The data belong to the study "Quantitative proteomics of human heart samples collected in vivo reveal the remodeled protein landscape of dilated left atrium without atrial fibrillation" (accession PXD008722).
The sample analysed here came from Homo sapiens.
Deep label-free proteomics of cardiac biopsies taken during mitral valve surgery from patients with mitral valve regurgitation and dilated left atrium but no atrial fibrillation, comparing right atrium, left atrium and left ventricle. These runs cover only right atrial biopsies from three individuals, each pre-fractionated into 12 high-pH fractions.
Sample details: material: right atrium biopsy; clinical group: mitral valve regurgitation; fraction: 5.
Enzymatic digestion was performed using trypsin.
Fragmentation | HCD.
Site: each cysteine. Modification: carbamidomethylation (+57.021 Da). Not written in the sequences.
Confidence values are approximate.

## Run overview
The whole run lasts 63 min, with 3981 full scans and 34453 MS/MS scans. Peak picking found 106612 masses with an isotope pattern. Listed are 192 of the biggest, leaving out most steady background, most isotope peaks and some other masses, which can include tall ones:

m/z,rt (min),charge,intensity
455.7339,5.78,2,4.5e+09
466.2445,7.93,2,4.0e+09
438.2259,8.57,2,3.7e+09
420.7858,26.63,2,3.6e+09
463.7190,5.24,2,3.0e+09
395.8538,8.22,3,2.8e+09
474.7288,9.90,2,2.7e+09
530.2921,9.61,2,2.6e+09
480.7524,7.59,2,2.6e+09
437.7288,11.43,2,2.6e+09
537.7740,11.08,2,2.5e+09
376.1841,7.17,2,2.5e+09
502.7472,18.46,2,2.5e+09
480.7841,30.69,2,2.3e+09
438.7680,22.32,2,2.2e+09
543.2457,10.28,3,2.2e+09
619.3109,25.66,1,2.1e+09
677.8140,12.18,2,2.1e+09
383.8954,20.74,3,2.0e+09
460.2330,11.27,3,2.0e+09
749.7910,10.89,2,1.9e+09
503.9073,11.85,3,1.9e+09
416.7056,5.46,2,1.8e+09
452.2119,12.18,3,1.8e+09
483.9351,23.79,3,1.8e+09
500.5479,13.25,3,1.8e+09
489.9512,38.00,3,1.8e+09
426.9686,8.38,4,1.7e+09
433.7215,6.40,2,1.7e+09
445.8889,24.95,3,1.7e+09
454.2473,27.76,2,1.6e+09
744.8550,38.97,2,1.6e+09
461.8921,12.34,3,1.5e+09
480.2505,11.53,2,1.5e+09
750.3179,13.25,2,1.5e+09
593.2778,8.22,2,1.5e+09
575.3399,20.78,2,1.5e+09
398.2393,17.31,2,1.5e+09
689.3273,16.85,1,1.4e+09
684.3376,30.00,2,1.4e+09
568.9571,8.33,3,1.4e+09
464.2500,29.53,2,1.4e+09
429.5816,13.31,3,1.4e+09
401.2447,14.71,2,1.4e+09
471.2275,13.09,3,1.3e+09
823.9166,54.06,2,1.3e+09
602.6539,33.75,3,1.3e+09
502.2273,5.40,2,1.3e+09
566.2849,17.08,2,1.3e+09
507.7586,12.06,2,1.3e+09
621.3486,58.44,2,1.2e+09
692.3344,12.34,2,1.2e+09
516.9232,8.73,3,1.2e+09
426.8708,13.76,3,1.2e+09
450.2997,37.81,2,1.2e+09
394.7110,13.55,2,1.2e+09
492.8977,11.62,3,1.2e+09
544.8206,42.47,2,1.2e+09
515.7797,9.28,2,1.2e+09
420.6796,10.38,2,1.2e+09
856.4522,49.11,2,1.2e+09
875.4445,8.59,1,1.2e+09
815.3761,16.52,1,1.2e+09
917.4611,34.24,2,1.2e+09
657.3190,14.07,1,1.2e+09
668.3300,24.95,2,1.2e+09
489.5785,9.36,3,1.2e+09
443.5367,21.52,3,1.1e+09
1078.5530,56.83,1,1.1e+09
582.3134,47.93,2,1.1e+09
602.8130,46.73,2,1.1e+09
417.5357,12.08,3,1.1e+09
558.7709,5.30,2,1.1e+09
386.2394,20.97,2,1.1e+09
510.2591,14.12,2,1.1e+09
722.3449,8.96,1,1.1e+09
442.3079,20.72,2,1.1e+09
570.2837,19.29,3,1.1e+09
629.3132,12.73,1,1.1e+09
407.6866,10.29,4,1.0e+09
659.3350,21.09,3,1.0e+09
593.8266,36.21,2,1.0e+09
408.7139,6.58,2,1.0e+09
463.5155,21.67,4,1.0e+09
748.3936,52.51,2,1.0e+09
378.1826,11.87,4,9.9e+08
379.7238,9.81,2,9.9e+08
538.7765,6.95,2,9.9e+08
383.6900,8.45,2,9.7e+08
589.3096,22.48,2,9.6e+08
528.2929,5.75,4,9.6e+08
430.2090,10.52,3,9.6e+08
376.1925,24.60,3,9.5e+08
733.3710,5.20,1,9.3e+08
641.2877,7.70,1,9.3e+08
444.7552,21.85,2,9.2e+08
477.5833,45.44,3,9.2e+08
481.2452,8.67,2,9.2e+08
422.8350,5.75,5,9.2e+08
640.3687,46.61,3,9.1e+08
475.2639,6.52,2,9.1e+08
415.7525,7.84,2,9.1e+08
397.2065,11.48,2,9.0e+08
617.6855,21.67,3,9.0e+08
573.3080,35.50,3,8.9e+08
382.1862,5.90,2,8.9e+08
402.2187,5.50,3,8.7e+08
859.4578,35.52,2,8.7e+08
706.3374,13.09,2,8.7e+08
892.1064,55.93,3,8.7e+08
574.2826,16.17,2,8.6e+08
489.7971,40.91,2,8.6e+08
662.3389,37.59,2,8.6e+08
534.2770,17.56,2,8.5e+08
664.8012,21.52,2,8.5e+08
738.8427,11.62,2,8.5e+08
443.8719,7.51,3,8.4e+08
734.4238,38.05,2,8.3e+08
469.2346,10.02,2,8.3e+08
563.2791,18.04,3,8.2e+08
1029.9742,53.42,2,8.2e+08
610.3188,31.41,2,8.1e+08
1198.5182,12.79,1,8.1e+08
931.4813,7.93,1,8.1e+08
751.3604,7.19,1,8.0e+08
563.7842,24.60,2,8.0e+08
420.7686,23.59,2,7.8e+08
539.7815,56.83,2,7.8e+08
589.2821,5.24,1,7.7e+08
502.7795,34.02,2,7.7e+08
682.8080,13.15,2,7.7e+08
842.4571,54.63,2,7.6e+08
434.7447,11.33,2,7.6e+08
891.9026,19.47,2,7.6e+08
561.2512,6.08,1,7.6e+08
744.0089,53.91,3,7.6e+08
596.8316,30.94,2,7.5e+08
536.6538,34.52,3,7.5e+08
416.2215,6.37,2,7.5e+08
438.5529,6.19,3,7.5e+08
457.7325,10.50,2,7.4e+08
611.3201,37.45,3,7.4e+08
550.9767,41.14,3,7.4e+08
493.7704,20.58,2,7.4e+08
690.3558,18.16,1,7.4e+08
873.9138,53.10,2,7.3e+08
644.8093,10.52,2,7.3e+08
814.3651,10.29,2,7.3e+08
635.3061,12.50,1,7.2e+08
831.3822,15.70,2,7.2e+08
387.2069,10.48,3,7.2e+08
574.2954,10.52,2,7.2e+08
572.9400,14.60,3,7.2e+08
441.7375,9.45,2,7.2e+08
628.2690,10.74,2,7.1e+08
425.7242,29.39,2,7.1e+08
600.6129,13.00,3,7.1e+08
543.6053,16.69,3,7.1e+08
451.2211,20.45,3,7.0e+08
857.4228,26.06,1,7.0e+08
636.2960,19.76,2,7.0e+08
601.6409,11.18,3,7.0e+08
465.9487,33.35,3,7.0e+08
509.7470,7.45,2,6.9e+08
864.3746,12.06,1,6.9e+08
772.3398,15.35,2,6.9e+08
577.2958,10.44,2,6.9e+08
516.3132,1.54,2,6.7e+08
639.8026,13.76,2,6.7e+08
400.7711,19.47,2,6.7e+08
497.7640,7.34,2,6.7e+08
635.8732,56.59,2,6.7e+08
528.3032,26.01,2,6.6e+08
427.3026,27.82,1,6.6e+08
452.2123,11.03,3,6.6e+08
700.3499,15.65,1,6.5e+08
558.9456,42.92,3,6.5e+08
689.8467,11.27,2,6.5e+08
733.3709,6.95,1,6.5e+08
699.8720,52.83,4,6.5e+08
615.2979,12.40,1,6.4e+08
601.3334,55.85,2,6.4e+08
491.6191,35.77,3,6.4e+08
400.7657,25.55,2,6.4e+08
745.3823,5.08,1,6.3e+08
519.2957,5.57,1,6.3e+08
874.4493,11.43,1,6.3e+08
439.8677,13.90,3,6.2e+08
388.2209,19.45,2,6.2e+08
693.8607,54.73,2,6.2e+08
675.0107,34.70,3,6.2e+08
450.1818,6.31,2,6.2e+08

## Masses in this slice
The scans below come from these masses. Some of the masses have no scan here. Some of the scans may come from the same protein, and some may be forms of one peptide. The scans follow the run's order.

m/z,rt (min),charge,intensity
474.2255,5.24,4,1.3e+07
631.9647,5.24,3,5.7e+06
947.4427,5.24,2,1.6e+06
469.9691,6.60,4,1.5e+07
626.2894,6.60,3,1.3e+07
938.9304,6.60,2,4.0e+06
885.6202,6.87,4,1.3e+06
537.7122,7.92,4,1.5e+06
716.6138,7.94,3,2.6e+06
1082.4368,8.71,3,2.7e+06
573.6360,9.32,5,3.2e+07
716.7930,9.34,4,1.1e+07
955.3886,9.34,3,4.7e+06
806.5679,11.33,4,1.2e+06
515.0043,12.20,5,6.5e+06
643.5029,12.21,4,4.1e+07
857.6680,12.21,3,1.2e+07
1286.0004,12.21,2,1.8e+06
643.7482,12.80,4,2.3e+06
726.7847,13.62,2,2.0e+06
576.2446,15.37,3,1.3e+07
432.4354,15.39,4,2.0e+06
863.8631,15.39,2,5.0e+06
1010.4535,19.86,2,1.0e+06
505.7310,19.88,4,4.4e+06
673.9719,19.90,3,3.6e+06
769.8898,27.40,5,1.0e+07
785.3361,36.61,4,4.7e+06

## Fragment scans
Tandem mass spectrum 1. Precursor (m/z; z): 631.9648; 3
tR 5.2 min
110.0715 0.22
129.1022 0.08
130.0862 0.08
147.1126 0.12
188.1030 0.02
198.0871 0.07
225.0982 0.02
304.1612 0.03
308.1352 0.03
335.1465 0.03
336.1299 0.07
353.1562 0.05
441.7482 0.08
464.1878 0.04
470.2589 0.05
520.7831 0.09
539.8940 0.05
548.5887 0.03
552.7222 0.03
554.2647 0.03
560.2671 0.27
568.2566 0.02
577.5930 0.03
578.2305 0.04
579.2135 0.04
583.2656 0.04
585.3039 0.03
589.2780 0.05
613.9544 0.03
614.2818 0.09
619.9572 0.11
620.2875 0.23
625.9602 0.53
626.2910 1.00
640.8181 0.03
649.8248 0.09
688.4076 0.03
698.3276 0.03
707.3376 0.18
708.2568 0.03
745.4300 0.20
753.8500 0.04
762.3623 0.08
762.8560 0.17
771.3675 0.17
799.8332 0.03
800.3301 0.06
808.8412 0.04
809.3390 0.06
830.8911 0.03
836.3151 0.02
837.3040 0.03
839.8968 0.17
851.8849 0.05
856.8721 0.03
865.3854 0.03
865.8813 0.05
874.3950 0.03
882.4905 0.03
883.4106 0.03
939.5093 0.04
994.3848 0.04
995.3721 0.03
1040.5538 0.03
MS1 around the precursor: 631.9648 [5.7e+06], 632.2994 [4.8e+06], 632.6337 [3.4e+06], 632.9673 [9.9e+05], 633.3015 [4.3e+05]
Sequence: QSHQDEETGHGQRGSIK (99%)
Source protein: Sarcoplasmic reticulum histidine-rich calcium-binding protein (HRC, P23327)
Fragment assignments: y1 at 147.1126, y6 at 688.4076, y7 at 745.4300, y8 at 882.4905, y8^2 at 441.7482, y9 at 939.5093, y9^2 at 470.2589, y10 at 1040.5538, y10^2 at 520.7831, y11^2 at 585.3039, y12^2 at 649.8248, y13^2 at 707.3376, y14^2 at 771.3675, y15^2 at 839.8968, y15^3 at 560.2671, y16^2 at 883.4106, y16^3 at 589.2780, b3 at 353.1562, b16^2 at 874.3950, y1-18 at 129.1022, y1-17 at 130.0862, y12-18^2 at 640.8181, y13-18^2 at 698.3276, y14-18^2 at 762.3623, y14-17^2 at 762.8560, y15-18^2 at 830.8911, b2-18 at 198.0871, b3-18 at 335.1465, b3-17 at 336.1299, b4-17 at 464.1878, b5-18 at 578.2305, b5-17 at 579.2135, b6-17 at 708.2568, b7-18 at 836.3151, b7-17 at 837.3040, b9-18 at 994.3848, b9-17 at 995.3721, b15-18^2 at 808.8412, b15-17^2 at 809.3390, b16-18^2 at 865.3854, b16-17^2 at 865.8813, a2 at 188.1030, p-18^3 at 625.9602, p-17^3 at 626.2910, internal SH at 225.0982, H immonium at 110.0715

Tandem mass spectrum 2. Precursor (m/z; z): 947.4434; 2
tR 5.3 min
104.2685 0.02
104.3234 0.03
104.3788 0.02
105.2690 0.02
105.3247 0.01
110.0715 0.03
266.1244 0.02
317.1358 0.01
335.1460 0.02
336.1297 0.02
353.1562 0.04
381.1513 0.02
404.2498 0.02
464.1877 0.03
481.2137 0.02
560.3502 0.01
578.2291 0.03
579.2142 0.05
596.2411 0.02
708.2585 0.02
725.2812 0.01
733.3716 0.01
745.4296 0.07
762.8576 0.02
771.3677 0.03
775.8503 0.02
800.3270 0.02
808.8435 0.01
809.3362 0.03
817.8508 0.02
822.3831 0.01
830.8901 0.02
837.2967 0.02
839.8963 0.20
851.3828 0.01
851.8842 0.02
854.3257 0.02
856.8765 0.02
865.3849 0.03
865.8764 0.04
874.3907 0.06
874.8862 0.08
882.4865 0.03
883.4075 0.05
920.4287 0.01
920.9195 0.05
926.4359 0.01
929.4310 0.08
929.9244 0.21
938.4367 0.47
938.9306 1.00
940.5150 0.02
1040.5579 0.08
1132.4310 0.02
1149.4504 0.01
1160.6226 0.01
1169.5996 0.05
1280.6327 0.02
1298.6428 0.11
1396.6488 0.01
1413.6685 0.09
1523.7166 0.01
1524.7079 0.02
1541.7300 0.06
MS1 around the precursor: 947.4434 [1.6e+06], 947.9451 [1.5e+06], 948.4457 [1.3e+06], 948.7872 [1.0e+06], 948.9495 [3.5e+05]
The same neutral mass as scan 1, at another charge and at about the same time. Recurring here: that scan's b3, b16^2, y7, y8, y10, y14^2, y15^2 and y16^2.
Sequence: QSHQDEETGHGQRGSIK (99%)
Source protein: Sarcoplasmic reticulum histidine-rich calcium-binding protein (HRC, P23327)
Fragment assignments: y4 at 404.2498, y5 at 560.3502, y7 at 745.4296, y8 at 882.4865, y10 at 1040.5579, y11 at 1169.5996, y12 at 1298.6428, y13 at 1413.6685, y14 at 1541.7300, y14^2 at 771.3677, y15^2 at 839.8963, y16^2 at 883.4075, b3 at 353.1562, b4 at 481.2137, b5 at 596.2411, b6 at 725.2812, b7 at 854.3257, b10 at 1149.4504, b15^2 at 817.8508, b16^2 at 874.3907, y12-18 at 1280.6327, y13-17 at 1396.6488, y14-18 at 1523.7166, y14-17 at 1524.7079, y14-17^2 at 762.8576, y15-18^2 at 830.8901, b3-18 at 335.1460, b3-17 at 336.1297, b4-17 at 464.1877, b5-18 at 578.2291, b5-17 at 579.2142, b6-17 at 708.2585, b7-17 at 837.2967, b10-17 at 1132.4310, b15-18^2 at 808.8435, b15-17^2 at 809.3362, b16-18^2 at 865.3849, b16-17^2 at 865.8764, p-18^2 at 938.4367, p-17^2 at 938.9306, internal HQ at 266.1244, internal HQD at 381.1513, H immonium at 110.0715, b16^2 M+1 at 874.8862

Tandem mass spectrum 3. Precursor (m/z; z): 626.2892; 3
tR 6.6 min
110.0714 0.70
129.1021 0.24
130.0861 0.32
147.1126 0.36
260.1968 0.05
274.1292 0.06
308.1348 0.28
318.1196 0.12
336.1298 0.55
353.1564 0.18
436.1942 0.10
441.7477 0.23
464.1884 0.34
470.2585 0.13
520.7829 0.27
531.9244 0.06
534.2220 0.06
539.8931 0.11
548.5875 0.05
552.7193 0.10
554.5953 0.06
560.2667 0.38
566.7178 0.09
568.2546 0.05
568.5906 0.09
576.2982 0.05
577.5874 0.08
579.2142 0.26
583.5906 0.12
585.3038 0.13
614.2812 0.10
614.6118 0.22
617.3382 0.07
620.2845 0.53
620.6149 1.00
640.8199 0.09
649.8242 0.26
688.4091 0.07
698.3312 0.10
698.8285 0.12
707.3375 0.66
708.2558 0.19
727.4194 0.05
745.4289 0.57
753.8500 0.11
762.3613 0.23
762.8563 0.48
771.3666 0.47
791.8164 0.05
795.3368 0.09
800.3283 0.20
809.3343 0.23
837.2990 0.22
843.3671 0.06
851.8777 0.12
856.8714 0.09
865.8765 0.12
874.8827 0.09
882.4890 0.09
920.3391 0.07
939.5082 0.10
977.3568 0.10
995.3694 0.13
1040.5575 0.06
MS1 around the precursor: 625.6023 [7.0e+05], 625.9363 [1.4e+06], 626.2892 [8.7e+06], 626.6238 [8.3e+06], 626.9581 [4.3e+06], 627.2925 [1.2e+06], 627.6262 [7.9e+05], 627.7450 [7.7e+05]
Compared with scan 2, this peptide measures about 17.03 Da lighter. The peaks in common include scan 2's y7, y8, y10 and y14^2. Shifted by that mass: that scan's b3 to 336.1298, b4 to 464.1884, b5 to 579.2142, b6 to 708.2558, b7 to 837.2990.
Sequence: [Gln->pyro-Glu]-QSHQDEETGHGQRGSIK (99%)
Source protein: Sarcoplasmic reticulum histidine-rich calcium-binding protein (HRC, P23327)
Fragment assignments: y1 at 147.1126, y2 at 260.1968, y6 at 688.4091, y7 at 745.4289, y8 at 882.4890, y8^2 at 441.7477, y9 at 939.5082, y9^2 at 470.2585, y10 at 1040.5575, y10^2 at 520.7829, y11^2 at 585.3038, y12^2 at 649.8242, y13^2 at 707.3375, y14^2 at 771.3666, y15^3 at 560.2667, b3 at 336.1298, b4 at 464.1884, b5 at 579.2142, b6 at 708.2558, b7 at 837.2990, b9 at 995.3694, b10^2 at 566.7178, b15^2 at 809.3343, b16^2 at 865.8765, y1-18 at 129.1021, y1-17 at 130.0861, y7-18 at 727.4194, y11-18^2 at 576.2982, y12-18^2 at 640.8199, y13-18^2 at 698.3312, y13-17^2 at 698.8285, y14-18^2 at 762.3613, y14-17^2 at 762.8563, b3-18 at 318.1196, b8-18 at 920.3391, b9-18 at 977.3568, b15-18^2 at 800.3283, b16-18^2 at 856.8714, a3 at 308.1348, a4 at 436.1942, p-18^3 at 620.2845, p-17^3 at 620.6149, internal SHQ at 353.1564, H immonium at 110.0714

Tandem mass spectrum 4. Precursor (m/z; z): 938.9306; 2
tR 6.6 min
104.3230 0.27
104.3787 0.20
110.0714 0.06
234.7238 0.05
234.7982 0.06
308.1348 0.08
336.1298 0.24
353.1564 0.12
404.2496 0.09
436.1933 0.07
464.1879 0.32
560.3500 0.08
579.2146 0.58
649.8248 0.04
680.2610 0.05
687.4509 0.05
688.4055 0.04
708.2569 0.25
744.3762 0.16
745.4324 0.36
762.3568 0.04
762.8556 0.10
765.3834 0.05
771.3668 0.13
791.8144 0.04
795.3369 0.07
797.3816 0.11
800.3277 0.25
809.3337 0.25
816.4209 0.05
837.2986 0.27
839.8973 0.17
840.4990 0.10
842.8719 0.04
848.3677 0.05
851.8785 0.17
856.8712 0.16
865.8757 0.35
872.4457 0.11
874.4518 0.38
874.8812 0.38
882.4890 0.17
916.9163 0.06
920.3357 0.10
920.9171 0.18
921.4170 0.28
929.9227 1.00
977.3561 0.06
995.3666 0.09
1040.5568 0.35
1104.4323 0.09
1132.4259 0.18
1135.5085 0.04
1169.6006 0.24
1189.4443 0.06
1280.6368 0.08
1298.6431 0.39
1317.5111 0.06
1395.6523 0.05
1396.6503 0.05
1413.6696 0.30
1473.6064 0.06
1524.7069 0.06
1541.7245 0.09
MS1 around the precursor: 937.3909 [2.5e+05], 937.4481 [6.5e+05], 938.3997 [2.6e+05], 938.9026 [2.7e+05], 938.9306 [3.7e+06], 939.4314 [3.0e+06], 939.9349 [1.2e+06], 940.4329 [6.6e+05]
Same neutral mass as scan 3, in a different charge state and at about the same time. Recurring here: that scan's b15^2, b16^2, y6, y7, y8, y10, y12^2 and y14^2.
Sequence: [Gln->pyro-Glu]-QSHQDEETGHGQRGSIK (99%)
Source protein: Sarcoplasmic reticulum histidine-rich calcium-binding protein (HRC, P23327)
Fragment assignments: y4 at 404.2496, y5 at 560.3500, y6 at 688.4055, y7 at 745.4324, y8 at 882.4890, y10 at 1040.5568, y11 at 1169.6006, y12 at 1298.6431, y12^2 at 649.8248, y13 at 1413.6696, y14 at 1541.7245, y14^2 at 771.3668, y15^2 at 839.8973, b3 at 336.1298, b4 at 464.1879, b5 at 579.2146, b6 at 708.2569, b7 at 837.2986, b9 at 995.3666, b10 at 1132.4259, b11 at 1189.4443, b12 at 1317.5111, b13 at 1473.6064, b15^2 at 809.3337, b16^2 at 865.8757, y12-18 at 1280.6368, y13-18 at 1395.6523, y13-17 at 1396.6503, y14-17 at 1524.7069, y14-18^2 at 762.3568, y14-17^2 at 762.8556, b8-18 at 920.3357, b9-18 at 977.3561, b15-18^2 at 800.3277, b16-18^2 at 856.8712, a3 at 308.1348, a4 at 436.1933, a6 at 680.2610, a10 at 1104.4323, p-18^2 at 929.9227, internal SHQ at 353.1564, H immonium at 110.0714

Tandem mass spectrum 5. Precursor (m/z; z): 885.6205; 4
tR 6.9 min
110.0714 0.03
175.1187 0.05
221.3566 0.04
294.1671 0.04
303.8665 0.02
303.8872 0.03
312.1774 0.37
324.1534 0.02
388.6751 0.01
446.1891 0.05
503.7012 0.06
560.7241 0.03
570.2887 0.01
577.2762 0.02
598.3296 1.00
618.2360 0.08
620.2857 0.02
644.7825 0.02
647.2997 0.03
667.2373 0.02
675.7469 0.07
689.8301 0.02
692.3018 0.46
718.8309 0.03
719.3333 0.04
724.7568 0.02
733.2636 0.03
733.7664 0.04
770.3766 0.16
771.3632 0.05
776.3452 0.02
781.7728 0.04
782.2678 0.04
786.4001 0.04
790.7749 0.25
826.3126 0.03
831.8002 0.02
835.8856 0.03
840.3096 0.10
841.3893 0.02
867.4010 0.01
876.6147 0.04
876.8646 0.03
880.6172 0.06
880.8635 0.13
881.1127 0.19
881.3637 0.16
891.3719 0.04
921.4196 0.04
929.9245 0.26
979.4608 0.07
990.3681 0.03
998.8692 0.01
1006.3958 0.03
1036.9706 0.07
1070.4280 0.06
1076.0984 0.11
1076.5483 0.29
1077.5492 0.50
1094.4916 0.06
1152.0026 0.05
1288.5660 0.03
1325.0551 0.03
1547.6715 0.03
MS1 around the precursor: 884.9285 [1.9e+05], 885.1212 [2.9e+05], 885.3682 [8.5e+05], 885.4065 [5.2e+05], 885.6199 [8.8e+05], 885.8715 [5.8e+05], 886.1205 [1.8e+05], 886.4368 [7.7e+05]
Sequence: HRSHEEDDNDDDDVSTEYGHQAHRHQDHR isolated at M+2 (99%)
Source protein: Sarcoplasmic reticulum histidine-rich calcium-binding protein (HRC, P23327)
Fragment assignments: y1 at 175.1187, y2 at 312.1774, y11^2 at 689.8301, y12^2 at 771.3632, y13^2 at 835.8856, y15^2 at 929.9245, y15^3 at 620.2857, y16^2 at 979.4608, y17^2 at 1036.9706, y18^2 at 1094.4916, y19^2 at 1152.0026, b2 at 294.1671, b5 at 647.2997, b5^2 at 324.1534, b6 at 776.3452, b6^2 at 388.6751, b7 at 891.3719, b7^2 at 446.1891, b8 at 1006.3958, b8^2 at 503.7012, b9^2 at 560.7241, b10^2 at 618.2360, b11^2 at 675.7469, b12^2 at 733.2636, b13^2 at 790.7749, b14^2 at 840.3096, b17^2 at 998.8692, b27^3 at 1076.0984, y15-17^2 at 921.4196, b11-17^2 at 667.2373, b12-17^2 at 724.7568, b13-18^2 at 781.7728, b13-17^2 at 782.2678, b14-17^2 at 831.8002, p-18^4 at 880.6172, p-17^4 at 880.8635, H immonium at 110.0714, b12^2 M+1 at 733.7664, p-17^4 M+1 at 881.1127, p-17^4 M+2 at 881.3637

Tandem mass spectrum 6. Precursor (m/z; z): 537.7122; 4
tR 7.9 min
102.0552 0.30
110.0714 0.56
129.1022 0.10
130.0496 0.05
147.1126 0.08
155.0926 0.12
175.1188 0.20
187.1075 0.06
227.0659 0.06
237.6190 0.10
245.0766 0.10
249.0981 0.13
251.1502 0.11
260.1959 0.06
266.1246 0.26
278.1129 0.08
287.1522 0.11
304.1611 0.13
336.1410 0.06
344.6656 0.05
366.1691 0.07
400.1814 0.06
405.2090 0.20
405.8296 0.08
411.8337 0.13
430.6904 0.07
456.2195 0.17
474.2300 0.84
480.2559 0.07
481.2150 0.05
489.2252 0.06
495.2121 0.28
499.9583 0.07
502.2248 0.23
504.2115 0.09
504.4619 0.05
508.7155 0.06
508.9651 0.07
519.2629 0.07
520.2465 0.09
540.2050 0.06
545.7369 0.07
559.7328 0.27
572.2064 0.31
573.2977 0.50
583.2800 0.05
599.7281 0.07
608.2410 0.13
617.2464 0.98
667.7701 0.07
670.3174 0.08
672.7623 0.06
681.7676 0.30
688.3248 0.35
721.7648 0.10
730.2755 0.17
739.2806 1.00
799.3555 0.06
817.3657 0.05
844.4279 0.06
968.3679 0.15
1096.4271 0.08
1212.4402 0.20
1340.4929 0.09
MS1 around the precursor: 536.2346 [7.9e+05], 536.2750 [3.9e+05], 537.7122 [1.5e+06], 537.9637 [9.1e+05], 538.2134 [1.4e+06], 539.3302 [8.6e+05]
Sequence: HQGHRDEEEDEDVS[Phospho]TER (98%)
Source protein: Sarcoplasmic reticulum histidine-rich calcium-binding protein (HRC, P23327)
Fragment assignments: y1 at 175.1188, y2 at 304.1611, y3 at 405.2090, y4 at 572.2064, y5^2 at 336.1410, b2 at 266.1246, b6^2 at 366.1691, b7^2 at 430.6904, b8^2 at 495.2121, b9^2 at 559.7328, b10^2 at 617.2464, b10^3 at 411.8337, b11^2 at 681.7676, b12^2 at 739.2806, y4-98 at 474.2300, y4-98^2 at 237.6190, y5-98 at 573.2977, y5-98^2 at 287.1522, y6-98 at 688.3248, y6-98^2 at 344.6656, y7-98 at 817.3657, b2-17 at 249.0981, b10-18^2 at 608.2410, b11-18^2 at 672.7623, b12-18^2 at 730.2755, internal DE-18 at 227.0659, internal DE at 245.0766, E immonium at 102.0552, H immonium at 110.0714

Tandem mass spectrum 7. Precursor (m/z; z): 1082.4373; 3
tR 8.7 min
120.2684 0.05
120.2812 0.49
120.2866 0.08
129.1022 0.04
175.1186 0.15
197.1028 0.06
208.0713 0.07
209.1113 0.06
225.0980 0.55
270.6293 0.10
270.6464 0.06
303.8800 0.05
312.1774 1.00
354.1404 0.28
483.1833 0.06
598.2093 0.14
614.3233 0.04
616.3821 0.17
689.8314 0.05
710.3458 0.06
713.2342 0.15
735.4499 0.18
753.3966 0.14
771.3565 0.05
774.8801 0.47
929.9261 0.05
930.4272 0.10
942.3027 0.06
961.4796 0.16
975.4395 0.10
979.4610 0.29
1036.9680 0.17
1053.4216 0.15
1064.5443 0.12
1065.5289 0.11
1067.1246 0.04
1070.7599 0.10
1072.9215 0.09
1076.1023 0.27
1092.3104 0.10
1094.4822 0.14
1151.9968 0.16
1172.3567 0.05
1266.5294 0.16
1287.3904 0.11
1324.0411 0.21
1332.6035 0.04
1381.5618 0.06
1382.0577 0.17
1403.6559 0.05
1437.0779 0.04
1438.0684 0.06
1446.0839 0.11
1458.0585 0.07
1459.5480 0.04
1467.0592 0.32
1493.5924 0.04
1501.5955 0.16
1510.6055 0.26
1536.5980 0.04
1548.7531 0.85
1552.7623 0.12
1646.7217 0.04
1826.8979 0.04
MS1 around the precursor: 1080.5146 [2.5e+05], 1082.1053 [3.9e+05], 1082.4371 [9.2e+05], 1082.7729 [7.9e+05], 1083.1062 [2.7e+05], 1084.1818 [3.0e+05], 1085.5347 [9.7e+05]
Sequence: SHEEDDNDDDDVSTEYGHQAHRHQDHR isolated at M+1 (99%)
Source protein: Sarcoplasmic reticulum histidine-rich calcium-binding protein (HRC, P23327)
Fragment assignments: y1 at 175.1186, y2 at 312.1774, y11^2 at 689.8314, y12^2 at 771.3565, y15^2 at 929.9261, y16^2 at 979.4610, y17^2 at 1036.9680, y18^2 at 1094.4822, y19^2 at 1151.9968, y21^2 at 1266.5294, y22^2 at 1324.0411, y23^2 at 1381.5618, y24^2 at 1446.0839, y25^2 at 1510.6055, b2 at 225.0980, b3 at 354.1404, b4 at 483.1833, b5 at 598.2093, b6 at 713.2342, b8 at 942.3027, b10 at 1172.3567, b11 at 1287.3904, b25^2 at 1467.0592, y24-18^2 at 1437.0779, y25-18^2 at 1501.5955, b25-18^2 at 1458.0585, a2 at 197.1028, p-18^3 at 1076.1023, y15^2 M+1 at 930.4272, y23^2 M+1 at 1382.0577

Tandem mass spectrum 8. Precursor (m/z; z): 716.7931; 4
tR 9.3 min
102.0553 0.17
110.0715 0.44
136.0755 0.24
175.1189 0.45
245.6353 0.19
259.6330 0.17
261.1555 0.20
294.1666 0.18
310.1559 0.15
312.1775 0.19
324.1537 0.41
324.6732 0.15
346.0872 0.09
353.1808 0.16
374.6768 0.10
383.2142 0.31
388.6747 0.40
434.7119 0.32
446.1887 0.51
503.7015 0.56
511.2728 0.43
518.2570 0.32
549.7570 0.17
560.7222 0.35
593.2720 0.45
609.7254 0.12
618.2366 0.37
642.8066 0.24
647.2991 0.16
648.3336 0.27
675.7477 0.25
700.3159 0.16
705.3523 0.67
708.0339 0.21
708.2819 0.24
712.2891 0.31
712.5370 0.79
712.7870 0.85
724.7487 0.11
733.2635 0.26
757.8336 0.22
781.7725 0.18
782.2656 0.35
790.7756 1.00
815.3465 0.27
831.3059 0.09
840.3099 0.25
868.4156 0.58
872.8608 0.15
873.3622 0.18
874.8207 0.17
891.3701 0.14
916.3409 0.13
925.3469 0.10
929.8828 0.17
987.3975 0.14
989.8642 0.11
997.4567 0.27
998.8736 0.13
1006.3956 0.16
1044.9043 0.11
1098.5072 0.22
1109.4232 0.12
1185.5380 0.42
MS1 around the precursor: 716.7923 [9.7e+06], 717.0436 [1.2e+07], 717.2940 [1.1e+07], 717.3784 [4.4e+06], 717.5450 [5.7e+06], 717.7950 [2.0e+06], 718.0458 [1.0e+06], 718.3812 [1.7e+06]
Sequence: HRSHEEDDNDDDDVSTEYGHQAHR (99%)
Source protein: Sarcoplasmic reticulum histidine-rich calcium-binding protein (HRC, P23327)
Fragment assignments: y1 at 175.1189, y2 at 312.1775, y3 at 383.2142, y4 at 511.2728, y5 at 648.3336, y5^2 at 324.6732, y6 at 705.3523, y6^2 at 353.1808, y7 at 868.4156, y7^2 at 434.7119, y8 at 997.4567, y9 at 1098.5072, y9^2 at 549.7570, y10 at 1185.5380, y10^2 at 593.2720, y11^2 at 642.8066, y12^2 at 700.3159, y13^2 at 757.8336, y14^2 at 815.3465, y15^2 at 872.8608, y16^2 at 929.8828, y17^2 at 987.3975, y18^2 at 1044.9043, y19^2 at 1109.4232, b2 at 294.1666, b4 at 518.2570, b4^2 at 259.6330, b5 at 647.2991, b5^2 at 324.1537, b6^2 at 388.6747, b7 at 891.3701, b7^2 at 446.1887, b8 at 1006.3956, b8^2 at 503.7015, b9^2 at 560.7222, b10^2 at 618.2366, b11^2 at 675.7477, b12^2 at 733.2635, b13^2 at 790.7756, b14^2 at 840.3099, b17^2 at 998.8736, b7-18 at 873.3622, b10-17^2 at 609.7254, b12-17^2 at 724.7487, b13-18^2 at 781.7725, b13-17^2 at 782.2656, b14-18^2 at 831.3059, b15-18^2 at 874.8207, b16-18^2 at 925.3469, b17-18^2 at 989.8642, p-18^4 at 712.2891, p-17^4 at 712.5370, internal DDD at 346.0872, E immonium at 102.0553, H immonium at 110.0715, Y immonium at 136.0755, p-17^4 M+1 at 712.7870

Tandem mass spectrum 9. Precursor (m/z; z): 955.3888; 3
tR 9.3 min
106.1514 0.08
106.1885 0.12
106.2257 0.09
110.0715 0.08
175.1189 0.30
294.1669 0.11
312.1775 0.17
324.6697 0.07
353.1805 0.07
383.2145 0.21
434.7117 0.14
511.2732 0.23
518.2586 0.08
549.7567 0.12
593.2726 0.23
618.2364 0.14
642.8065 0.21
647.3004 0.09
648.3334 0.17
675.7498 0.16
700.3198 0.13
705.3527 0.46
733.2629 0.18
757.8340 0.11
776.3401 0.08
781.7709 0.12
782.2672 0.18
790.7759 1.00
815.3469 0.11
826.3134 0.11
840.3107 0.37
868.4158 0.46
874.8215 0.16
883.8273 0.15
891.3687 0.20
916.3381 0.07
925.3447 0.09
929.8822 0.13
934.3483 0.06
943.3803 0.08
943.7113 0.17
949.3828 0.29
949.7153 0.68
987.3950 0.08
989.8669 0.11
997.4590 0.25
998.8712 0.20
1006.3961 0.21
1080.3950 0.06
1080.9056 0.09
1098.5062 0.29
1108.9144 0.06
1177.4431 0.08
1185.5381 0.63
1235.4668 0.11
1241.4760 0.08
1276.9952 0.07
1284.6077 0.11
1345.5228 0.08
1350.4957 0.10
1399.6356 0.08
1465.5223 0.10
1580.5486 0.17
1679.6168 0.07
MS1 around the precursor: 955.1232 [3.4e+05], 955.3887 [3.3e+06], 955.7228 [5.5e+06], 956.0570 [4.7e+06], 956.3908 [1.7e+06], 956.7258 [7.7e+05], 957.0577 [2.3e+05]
The same neutral mass as scan 8, at another charge and at about the same time. Shared peaks include scan 8's y10, y10^2, y11^2, y12^2, y13^2, y14^2, y16^2 and y17^2.
Sequence: HRSHEEDDNDDDDVSTEYGHQAHR (99%)
Source protein: Sarcoplasmic reticulum histidine-rich calcium-binding protein (HRC, P23327)
Fragment assignments: y1 at 175.1189, y2 at 312.1775, y3 at 383.2145, y4 at 511.2732, y5 at 648.3334, y5^2 at 324.6697, y6 at 705.3527, y6^2 at 353.1805, y7 at 868.4158, y7^2 at 434.7117, y8 at 997.4590, y9 at 1098.5062, y9^2 at 549.7567, y10 at 1185.5381, y10^2 at 593.2726, y11 at 1284.6077, y11^2 at 642.8065, y12 at 1399.6356, y12^2 at 700.3198, y13^2 at 757.8340, y14^2 at 815.3469, y16^2 at 929.8822, y17^2 at 987.3950, b2 at 294.1669, b4 at 518.2586, b5 at 647.3004, b6 at 776.3401, b7 at 891.3687, b8 at 1006.3961, b10 at 1235.4668, b10^2 at 618.2364, b11 at 1350.4957, b11^2 at 675.7498, b12 at 1465.5223, b12^2 at 733.2629, b13 at 1580.5486, b13^2 at 790.7759, b14 at 1679.6168, b14^2 at 840.3107, b15^2 at 883.8273, b16^2 at 934.3483, b17^2 at 998.8712, b18^2 at 1080.3950, b19^2 at 1108.9144, b20^2 at 1177.4431, b21^2 at 1241.4760, b22^2 at 1276.9952, b23^2 at 1345.5228, b13-18^2 at 781.7709, b13-17^2 at 782.2672, b15-18^2 at 874.8215, b16-18^2 at 925.3447, b17-18^2 at 989.8669, p-18^3 at 949.3828, p-17^3 at 949.7153, H immonium at 110.0715, b18^2 M+1 at 1080.9056

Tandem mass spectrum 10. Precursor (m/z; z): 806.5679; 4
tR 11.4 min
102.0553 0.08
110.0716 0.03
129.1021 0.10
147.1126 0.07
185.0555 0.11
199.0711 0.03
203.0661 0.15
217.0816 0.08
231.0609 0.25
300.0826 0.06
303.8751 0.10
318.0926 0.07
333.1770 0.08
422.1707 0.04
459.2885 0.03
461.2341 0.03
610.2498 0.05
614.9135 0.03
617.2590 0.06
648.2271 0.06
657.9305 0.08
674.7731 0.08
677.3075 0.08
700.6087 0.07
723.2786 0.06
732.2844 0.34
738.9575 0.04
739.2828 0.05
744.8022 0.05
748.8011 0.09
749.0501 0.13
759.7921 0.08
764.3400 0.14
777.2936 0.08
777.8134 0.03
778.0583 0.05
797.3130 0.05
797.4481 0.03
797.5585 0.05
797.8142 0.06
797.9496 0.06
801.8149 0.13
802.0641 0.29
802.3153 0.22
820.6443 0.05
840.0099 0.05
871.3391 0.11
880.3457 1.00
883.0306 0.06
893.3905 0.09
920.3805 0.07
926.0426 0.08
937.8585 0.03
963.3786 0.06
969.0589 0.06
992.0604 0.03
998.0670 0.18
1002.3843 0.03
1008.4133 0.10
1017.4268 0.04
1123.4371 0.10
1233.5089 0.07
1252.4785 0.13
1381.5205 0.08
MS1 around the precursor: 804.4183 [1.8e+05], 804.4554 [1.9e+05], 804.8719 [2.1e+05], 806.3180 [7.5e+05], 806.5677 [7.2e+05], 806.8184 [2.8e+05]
Sequence: DDSEEEKEKEEDPGSHEEDDESSEQGEK isolated at M+1 (99%)
Source protein: Sarcoplasmic reticulum histidine-rich calcium-binding protein (HRC, P23327)
Fragment assignments: y1 at 147.1126, y3 at 333.1770, y4 at 461.2341, y6 at 677.3075, y7 at 764.3400, y8 at 893.3905, y9 at 1008.4133, y10 at 1123.4371, y11 at 1252.4785, y12 at 1381.5205, y13^2 at 759.7921, y16^2 at 880.3457, y17^2 at 937.8585, y18^2 at 1002.3843, y21^3 at 797.3130, y22^3 at 840.0099, y23^3 at 883.0306, y24^3 at 926.0426, y25^3 at 969.0589, y26^3 at 998.0670, y26^4 at 748.8011, b2 at 231.0609, b3 at 318.0926, b10^2 at 610.2498, b11^2 at 674.7731, b12^2 at 732.2844, b18^3 at 700.6087, b19^3 at 738.9575, b20^3 at 777.2936, y1-18 at 129.1021, y16-18^2 at 871.3391, b3-18 at 300.0826, b12-18^2 at 723.2786, a2 at 203.0661, p-18^4 at 801.8149, p-17^4 at 802.0641, internal SE-18 at 199.0711, internal SE at 217.0816, E immonium at 102.0553, H immonium at 110.0716, y26^4 M+1 at 749.0501, p-17^4 M+1 at 802.3153

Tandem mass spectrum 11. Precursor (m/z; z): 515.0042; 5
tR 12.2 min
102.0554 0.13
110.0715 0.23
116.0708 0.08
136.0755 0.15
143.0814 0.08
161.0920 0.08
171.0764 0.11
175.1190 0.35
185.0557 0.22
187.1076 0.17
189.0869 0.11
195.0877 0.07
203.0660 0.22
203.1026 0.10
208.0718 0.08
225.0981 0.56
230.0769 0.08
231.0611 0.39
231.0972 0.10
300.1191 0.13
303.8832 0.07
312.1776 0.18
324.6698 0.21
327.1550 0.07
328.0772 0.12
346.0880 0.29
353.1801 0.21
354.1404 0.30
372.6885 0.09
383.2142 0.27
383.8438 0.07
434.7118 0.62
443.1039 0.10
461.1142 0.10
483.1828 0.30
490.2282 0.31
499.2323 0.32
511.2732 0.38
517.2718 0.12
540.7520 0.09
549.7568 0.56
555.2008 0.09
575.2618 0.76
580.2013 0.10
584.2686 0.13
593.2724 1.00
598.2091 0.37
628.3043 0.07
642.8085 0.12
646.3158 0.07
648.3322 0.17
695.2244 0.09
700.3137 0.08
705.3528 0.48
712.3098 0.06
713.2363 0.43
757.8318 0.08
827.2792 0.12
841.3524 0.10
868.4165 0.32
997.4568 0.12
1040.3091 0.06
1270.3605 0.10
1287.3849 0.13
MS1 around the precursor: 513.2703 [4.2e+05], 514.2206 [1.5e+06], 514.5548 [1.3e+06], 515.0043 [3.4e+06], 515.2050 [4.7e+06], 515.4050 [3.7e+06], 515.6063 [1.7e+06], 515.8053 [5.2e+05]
Relative to scan 8, the neutral mass is about 293.16 Da lighter. Shared peaks include that scan's y7, y7^2, y8, y9^2, y10^2, y11^2, y12^2 and y13^2. Moved by the same mass: that scan's b4 to 225.0981 (b2 here), b5 to 354.1404 (b3 here), b7 to 598.2091 (b5 here), b8 to 713.2363 (b6 here).
Sequence: SHEEDDNDDDDVSTEYGHQAHR (99%)
Source protein: Sarcoplasmic reticulum histidine-rich calcium-binding protein (HRC, P23327)
Fragment assignments: y1 at 175.1190, y2 at 312.1776, y3 at 383.2142, y4 at 511.2732, y5 at 648.3322, y5^2 at 324.6698, y6 at 705.3528, y6^2 at 353.1801, y7 at 868.4165, y7^2 at 434.7118, y8 at 997.4568, y8^2 at 499.2323, y9^2 at 549.7568, y10^2 at 593.2724, y11^2 at 642.8085, y12^2 at 700.3137, y13^2 at 757.8318, b2 at 225.0981, b3 at 354.1404, b4 at 483.1828, b5 at 598.2091, b6 at 713.2363, b7 at 827.2792, b11 at 1287.3849, y8-18^2 at 490.2282, y9-18^2 at 540.7520, y10-18^2 at 584.2686, b5-18 at 580.2013, b6-18 at 695.2244, b9-17 at 1040.3091, b11-17 at 1270.3605, internal ST-28 at 161.0920, internal ST-18 at 171.0764, internal VS at 187.1076, internal ST at 189.0869, internal GH at 195.0877, internal DD-28 at 203.0660, internal TE-28 at 203.1026, internal DN at 230.0769, internal DD at 231.0611, internal TE at 231.0972, internal DDD at 346.0880, internal DDDD at 461.1142, E immonium at 102.0554, H immonium at 110.0715, Y immonium at 136.0755

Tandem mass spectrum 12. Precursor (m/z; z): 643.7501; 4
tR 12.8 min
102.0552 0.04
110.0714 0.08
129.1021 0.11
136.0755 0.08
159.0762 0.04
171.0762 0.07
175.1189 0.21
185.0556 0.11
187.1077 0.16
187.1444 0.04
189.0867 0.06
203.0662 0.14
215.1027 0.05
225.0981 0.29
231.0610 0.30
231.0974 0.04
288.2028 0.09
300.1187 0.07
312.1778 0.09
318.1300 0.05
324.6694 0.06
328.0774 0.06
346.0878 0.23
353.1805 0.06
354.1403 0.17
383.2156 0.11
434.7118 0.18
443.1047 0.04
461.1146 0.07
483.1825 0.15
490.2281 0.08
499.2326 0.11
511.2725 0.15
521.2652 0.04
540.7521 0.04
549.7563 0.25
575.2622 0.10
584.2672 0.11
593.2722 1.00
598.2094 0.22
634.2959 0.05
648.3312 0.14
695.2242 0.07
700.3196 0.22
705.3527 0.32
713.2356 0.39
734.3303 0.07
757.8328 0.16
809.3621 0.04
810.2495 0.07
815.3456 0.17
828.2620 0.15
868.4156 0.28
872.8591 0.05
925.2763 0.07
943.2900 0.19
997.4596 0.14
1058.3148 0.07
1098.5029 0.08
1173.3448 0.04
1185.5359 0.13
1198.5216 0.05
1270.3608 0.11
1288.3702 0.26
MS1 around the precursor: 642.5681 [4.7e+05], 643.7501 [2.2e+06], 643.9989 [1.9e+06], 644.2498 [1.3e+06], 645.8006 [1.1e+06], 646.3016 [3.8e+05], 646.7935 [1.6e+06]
Relative to scan 11, the neutral mass is about 0.99 Da heavier. Recurring here: that scan's y7, y7^2, y8, y8^2, y9^2, y10^2, y12^2 and y13^2. Moved by the same mass: scan 11's b7 to 828.2620, b11 to 1288.3702.
Sequence: SHEEDDN[Deamidated]DDDDVSTEYGHQAHR (99%)
Source protein: Sarcoplasmic reticulum histidine-rich calcium-binding protein (HRC, P23327)
Fragment assignments: y1 at 175.1189, y2 at 312.1778, y3 at 383.2156, y4 at 511.2725, y5 at 648.3312, y5^2 at 324.6694, y6 at 705.3527, y6^2 at 353.1805, y7 at 868.4156, y7^2 at 434.7118, y8 at 997.4596, y8^2 at 499.2326, y9 at 1098.5029, y9^2 at 549.7563, y10 at 1185.5359, y10^2 at 593.2722, y12^2 at 700.3196, y13^2 at 757.8328, y14^2 at 815.3456, y15^2 at 872.8591, b2 at 225.0981, b3 at 354.1403, b4 at 483.1825, b5 at 598.2094, b6 at 713.2356, b7 at 828.2620, b8 at 943.2900, b9 at 1058.3148, b10 at 1173.3448, b11 at 1288.3702, y8-18^2 at 490.2281, y9-18^2 at 540.7521, y10-18^2 at 584.2672, y11-17^2 at 634.2959, b6-18 at 695.2242, b7-18 at 810.2495, b8-18 at 925.2763, b11-18 at 1270.3608, internal ST-18 at 171.0762, internal VS at 187.1077, internal ST at 189.0867, internal DD-28 at 203.0662, internal DV at 215.1027, internal DD at 231.0610, internal TE at 231.0974, internal STE-18 at 300.1187, internal STE at 318.1300, internal DDN[Deamidated] at 346.0878, internal DDN[Deamidated]D at 461.1146, E immonium at 102.0552, H immonium at 110.0714, Y immonium at 136.0755

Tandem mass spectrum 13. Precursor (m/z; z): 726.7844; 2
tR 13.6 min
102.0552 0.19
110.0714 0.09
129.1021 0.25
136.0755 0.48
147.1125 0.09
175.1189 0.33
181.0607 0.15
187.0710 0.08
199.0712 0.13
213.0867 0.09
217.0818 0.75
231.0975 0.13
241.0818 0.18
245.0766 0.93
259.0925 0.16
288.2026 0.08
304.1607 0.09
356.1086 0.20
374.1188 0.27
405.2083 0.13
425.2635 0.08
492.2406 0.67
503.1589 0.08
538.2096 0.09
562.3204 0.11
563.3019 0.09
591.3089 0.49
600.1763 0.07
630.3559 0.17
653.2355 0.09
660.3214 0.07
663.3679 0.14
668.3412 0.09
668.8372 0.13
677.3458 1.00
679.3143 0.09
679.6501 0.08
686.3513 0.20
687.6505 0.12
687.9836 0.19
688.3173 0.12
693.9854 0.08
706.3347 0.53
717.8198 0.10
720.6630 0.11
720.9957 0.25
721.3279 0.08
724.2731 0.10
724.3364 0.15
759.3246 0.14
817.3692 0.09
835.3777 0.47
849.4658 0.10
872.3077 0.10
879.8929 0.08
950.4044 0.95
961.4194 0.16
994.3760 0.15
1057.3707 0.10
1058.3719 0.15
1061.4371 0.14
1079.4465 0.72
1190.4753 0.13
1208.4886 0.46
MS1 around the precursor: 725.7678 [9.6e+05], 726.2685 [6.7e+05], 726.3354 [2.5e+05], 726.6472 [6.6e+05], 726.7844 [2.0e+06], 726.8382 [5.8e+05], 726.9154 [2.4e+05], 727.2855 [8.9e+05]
Against scan 6, the neutral mass is about 695.27 Da lighter. Shared peaks include that scan's y1, y2 and y3.
Sequence: DEEEDEDVSTER (99%)
Source protein: Sarcoplasmic reticulum histidine-rich calcium-binding protein (HRC, P23327)
Fragment assignments: y1 at 175.1189, y2 at 304.1607, y3 at 405.2083, y4 at 492.2406, y5 at 591.3089, y6 at 706.3347, y7 at 835.3777, y8 at 950.4044, y9 at 1079.4465, y10 at 1208.4886, b2 at 245.0766, b3 at 374.1188, b4 at 503.1589, y7-18 at 817.3692, y9-18 at 1061.4371, y10-18 at 1190.4753, b3-18 at 356.1086, b5-18 at 600.1763, a2 at 217.0818, internal TE-18 at 213.0867, internal TE at 231.0975, internal EE-18 at 241.0818, internal EE at 259.0925, E immonium at 102.0552

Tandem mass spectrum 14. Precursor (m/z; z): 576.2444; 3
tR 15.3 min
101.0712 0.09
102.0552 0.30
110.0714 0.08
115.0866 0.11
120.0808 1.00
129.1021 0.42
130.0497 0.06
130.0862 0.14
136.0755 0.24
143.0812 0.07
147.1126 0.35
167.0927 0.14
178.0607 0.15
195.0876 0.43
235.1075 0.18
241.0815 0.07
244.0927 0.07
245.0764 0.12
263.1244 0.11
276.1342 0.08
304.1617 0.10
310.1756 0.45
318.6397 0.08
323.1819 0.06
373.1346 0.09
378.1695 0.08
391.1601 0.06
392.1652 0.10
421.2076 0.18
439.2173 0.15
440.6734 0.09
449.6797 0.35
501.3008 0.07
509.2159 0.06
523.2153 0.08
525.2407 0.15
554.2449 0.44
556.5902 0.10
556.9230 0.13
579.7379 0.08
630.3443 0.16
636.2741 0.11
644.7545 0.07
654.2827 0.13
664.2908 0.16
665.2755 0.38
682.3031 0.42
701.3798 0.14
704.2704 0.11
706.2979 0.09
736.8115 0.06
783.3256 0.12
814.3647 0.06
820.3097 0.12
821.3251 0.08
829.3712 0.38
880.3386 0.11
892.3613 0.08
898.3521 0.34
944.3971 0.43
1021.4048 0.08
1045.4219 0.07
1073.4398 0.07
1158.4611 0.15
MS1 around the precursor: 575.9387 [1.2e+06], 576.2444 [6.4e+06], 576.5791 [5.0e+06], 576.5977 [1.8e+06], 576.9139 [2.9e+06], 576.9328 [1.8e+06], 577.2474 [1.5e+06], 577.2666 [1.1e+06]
Sequence: GHKSDEEDFQDEYK (99%)
Source protein: Sarcoplasmic reticulum histidine-rich calcium-binding protein (HRC, P23327)
Fragment assignments: y1 at 147.1126, y2 at 310.1756, y3 at 439.2173, y4 at 554.2449, y5 at 682.3031, y6 at 829.3712, y7 at 944.3971, y8 at 1073.4398, b2 at 195.0876, b3 at 323.1819, b5 at 525.2407, b5^2 at 263.1244, b6 at 654.2827, b7 at 783.3256, b7^2 at 392.1652, b8 at 898.3521, b8^2 at 449.6797, b9 at 1045.4219, b9^2 at 523.2153, b11^2 at 644.7545, y1-18 at 129.1021, y1-17 at 130.0862, y3-18 at 421.2076, y5-18 at 664.2908, y5-17 at 665.2755, b6-18 at 636.2741, b6-18^2 at 318.6397, b8-18 at 880.3386, b8-18^2 at 440.6734, a2 at 167.0927, internal QD at 244.0927, internal DE at 245.0764, internal FQ at 276.1342, internal QDE at 373.1346, internal DFQ at 391.1601, Q immonium at 101.0712, E immonium at 102.0552, H immonium at 110.0714, F immonium at 120.0808, Y immonium at 136.0755

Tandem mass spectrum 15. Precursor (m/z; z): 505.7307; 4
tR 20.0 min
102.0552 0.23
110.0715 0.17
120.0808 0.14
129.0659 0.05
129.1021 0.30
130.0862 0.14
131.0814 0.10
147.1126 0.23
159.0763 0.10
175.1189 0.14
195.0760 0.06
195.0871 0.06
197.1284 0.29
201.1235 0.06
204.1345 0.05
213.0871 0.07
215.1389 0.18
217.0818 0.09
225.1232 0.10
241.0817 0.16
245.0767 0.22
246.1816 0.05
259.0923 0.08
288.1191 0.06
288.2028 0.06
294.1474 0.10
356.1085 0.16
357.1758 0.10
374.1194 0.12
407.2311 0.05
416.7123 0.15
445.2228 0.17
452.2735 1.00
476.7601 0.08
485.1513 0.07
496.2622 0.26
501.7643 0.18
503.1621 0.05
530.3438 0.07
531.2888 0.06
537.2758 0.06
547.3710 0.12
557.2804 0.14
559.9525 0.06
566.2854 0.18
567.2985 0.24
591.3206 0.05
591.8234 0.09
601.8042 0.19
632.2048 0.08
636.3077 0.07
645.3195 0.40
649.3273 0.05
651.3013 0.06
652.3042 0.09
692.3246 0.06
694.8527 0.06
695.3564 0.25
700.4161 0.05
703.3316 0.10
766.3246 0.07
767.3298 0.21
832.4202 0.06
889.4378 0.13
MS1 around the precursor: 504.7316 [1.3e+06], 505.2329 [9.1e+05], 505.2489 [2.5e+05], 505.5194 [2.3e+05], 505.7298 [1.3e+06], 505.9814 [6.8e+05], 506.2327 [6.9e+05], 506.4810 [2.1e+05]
Sequence: EEDEEVSAELGHQAPSHR (99%)
Source protein: Sarcoplasmic reticulum histidine-rich calcium-binding protein (HRC, P23327)
Fragment assignments: y1 at 175.1189, y4 at 496.2622, y5 at 567.2985, y6 at 695.3564, y7 at 832.4202, y7^2 at 416.7123, y8 at 889.4378, y8^2 at 445.2228, y9^2 at 501.7643, y10^2 at 566.2854, y11^2 at 601.8042, y12^2 at 645.3195, y13^2 at 694.8527, b2 at 259.0923, b3 at 374.1194, b4 at 503.1621, b5 at 632.2048, y10-18^2 at 557.2804, b2-18 at 241.0817, b3-18 at 356.1085, b4-18 at 485.1513, a1 at 102.0552, internal SA-28 at 131.0814, internal SA at 159.0763, internal GH at 195.0871, internal ED-28 at 217.0818, internal ED at 245.0767, internal SAE at 288.1191, H immonium at 110.0715

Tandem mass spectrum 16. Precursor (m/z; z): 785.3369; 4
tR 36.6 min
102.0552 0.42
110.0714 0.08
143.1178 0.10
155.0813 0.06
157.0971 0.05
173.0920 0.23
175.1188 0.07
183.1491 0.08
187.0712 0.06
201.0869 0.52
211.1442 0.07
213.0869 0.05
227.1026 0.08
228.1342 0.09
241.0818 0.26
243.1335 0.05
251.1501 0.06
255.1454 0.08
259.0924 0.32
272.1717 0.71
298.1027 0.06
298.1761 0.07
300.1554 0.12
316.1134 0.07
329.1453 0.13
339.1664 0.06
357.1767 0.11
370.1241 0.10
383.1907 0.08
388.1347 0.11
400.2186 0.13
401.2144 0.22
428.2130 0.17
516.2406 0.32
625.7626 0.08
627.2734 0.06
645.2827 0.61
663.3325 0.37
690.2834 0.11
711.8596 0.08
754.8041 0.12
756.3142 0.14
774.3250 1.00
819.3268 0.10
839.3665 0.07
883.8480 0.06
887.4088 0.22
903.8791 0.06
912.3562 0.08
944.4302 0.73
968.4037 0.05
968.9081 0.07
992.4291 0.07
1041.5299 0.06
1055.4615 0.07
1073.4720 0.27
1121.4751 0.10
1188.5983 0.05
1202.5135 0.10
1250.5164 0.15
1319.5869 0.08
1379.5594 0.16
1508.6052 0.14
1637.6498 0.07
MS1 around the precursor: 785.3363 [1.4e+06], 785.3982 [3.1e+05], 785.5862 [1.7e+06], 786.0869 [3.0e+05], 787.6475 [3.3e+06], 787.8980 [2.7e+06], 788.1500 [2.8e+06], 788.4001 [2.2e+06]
Sequence: AEVGAPLSPDHSEEEEEEEEGLEEDEPR isolated at M+1 (99%)
Source protein: Sarcoplasmic reticulum histidine-rich calcium-binding protein (HRC, P23327)
Fragment assignments: y1 at 175.1188, y2 at 272.1717, y3 at 401.2144, y4 at 516.2406, y5 at 645.2827, y6 at 774.3250, y7 at 887.4088, y8 at 944.4302, y9 at 1073.4720, y10 at 1202.5135, b2 at 201.0869, b3 at 300.1554, b4 at 357.1767, b5 at 428.2130, b16^2 at 839.3665, b17^2 at 903.8791, b18^2 at 968.4037, y2-17 at 255.1454, y5-18 at 627.2734, y6-18 at 756.3142, y9-18 at 1055.4615, b4-18 at 339.1664, a2 at 173.0920, a5 at 400.2186, internal VG at 157.0971, internal PL-28 at 183.1491, internal EG at 187.0712, internal PL at 211.1442, internal PD at 213.0869, internal EP at 227.1026, internal VGA at 228.1342, internal EE-18 at 241.0818, internal LE at 243.1335, internal EE at 259.0924, internal EEG-18 at 298.1027, internal PLS at 298.1761, internal EEG at 316.1134, internal EEE-18 at 370.1241, internal EEE at 388.1347, E immonium at 102.0552, H immonium at 110.0714, b18^2 M+1 at 968.9081

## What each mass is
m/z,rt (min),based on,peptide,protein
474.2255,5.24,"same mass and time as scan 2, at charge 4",QSHQDEETGHGQRGSIK,HRC
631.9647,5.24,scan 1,QSHQDEETGHGQRGSIK,HRC
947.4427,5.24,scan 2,QSHQDEETGHGQRGSIK,HRC
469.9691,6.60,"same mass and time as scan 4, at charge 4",[Gln->pyro-Glu]-QSHQDEETGHGQRGSIK,HRC
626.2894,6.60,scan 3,[Gln->pyro-Glu]-QSHQDEETGHGQRGSIK,HRC
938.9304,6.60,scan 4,[Gln->pyro-Glu]-QSHQDEETGHGQRGSIK,HRC
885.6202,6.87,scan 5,HRSHEEDDNDDDDVSTEYGHQAHRHQDHR isolated at M+2,HRC
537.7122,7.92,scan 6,HQGHRDEEEDEDVS[Phospho]TER,HRC
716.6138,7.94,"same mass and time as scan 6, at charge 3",HQGHRDEEEDEDVS[Phospho]TER,HRC
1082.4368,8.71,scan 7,SHEEDDNDDDDVSTEYGHQAHRHQDHR isolated at M+1,HRC
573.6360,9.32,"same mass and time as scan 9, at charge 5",HRSHEEDDNDDDDVSTEYGHQAHR,HRC
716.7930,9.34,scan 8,HRSHEEDDNDDDDVSTEYGHQAHR,HRC
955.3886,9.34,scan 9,HRSHEEDDNDDDDVSTEYGHQAHR,HRC
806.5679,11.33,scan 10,DDSEEEKEKEEDPGSHEEDDESSEQGEK isolated at M+1,HRC
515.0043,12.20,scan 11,SHEEDDNDDDDVSTEYGHQAHR,HRC
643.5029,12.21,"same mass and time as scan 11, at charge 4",SHEEDDNDDDDVSTEYGHQAHR,HRC
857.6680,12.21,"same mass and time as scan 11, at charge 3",SHEEDDNDDDDVSTEYGHQAHR,HRC
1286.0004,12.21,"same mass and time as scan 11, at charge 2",SHEEDDNDDDDVSTEYGHQAHR,HRC
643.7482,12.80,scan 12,SHEEDDN[Deamidated]DDDDVSTEYGHQAHR,HRC
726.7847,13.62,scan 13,DEEEDEDVSTER,HRC
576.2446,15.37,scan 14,GHKSDEEDFQDEYK,HRC
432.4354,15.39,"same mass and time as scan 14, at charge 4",GHKSDEEDFQDEYK,HRC
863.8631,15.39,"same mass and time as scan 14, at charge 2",GHKSDEEDFQDEYK,HRC
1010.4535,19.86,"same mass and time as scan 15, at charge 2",EEDEEVSAELGHQAPSHR,HRC
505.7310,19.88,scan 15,EEDEEVSAELGHQAPSHR,HRC
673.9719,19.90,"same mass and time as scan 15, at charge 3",EEDEEVSAELGHQAPSHR,HRC
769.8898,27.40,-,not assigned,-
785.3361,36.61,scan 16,AEVGAPLSPDHSEEEEEEEEGLEEDEPR isolated at M+1,HRC

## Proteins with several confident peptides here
- Scans 1, 2, 3, 4, 5, 6, 7, 8, 9, 10, 11, 12, 13, 14, 15 and 16: 11 peptides of Sarcoplasmic reticulum histidine-rich calcium-binding protein (HRC, P23327). These scans cover residues 297-325, 345-361, 398-411, 425-459, 480-507 and 556-583 of its 699 residues.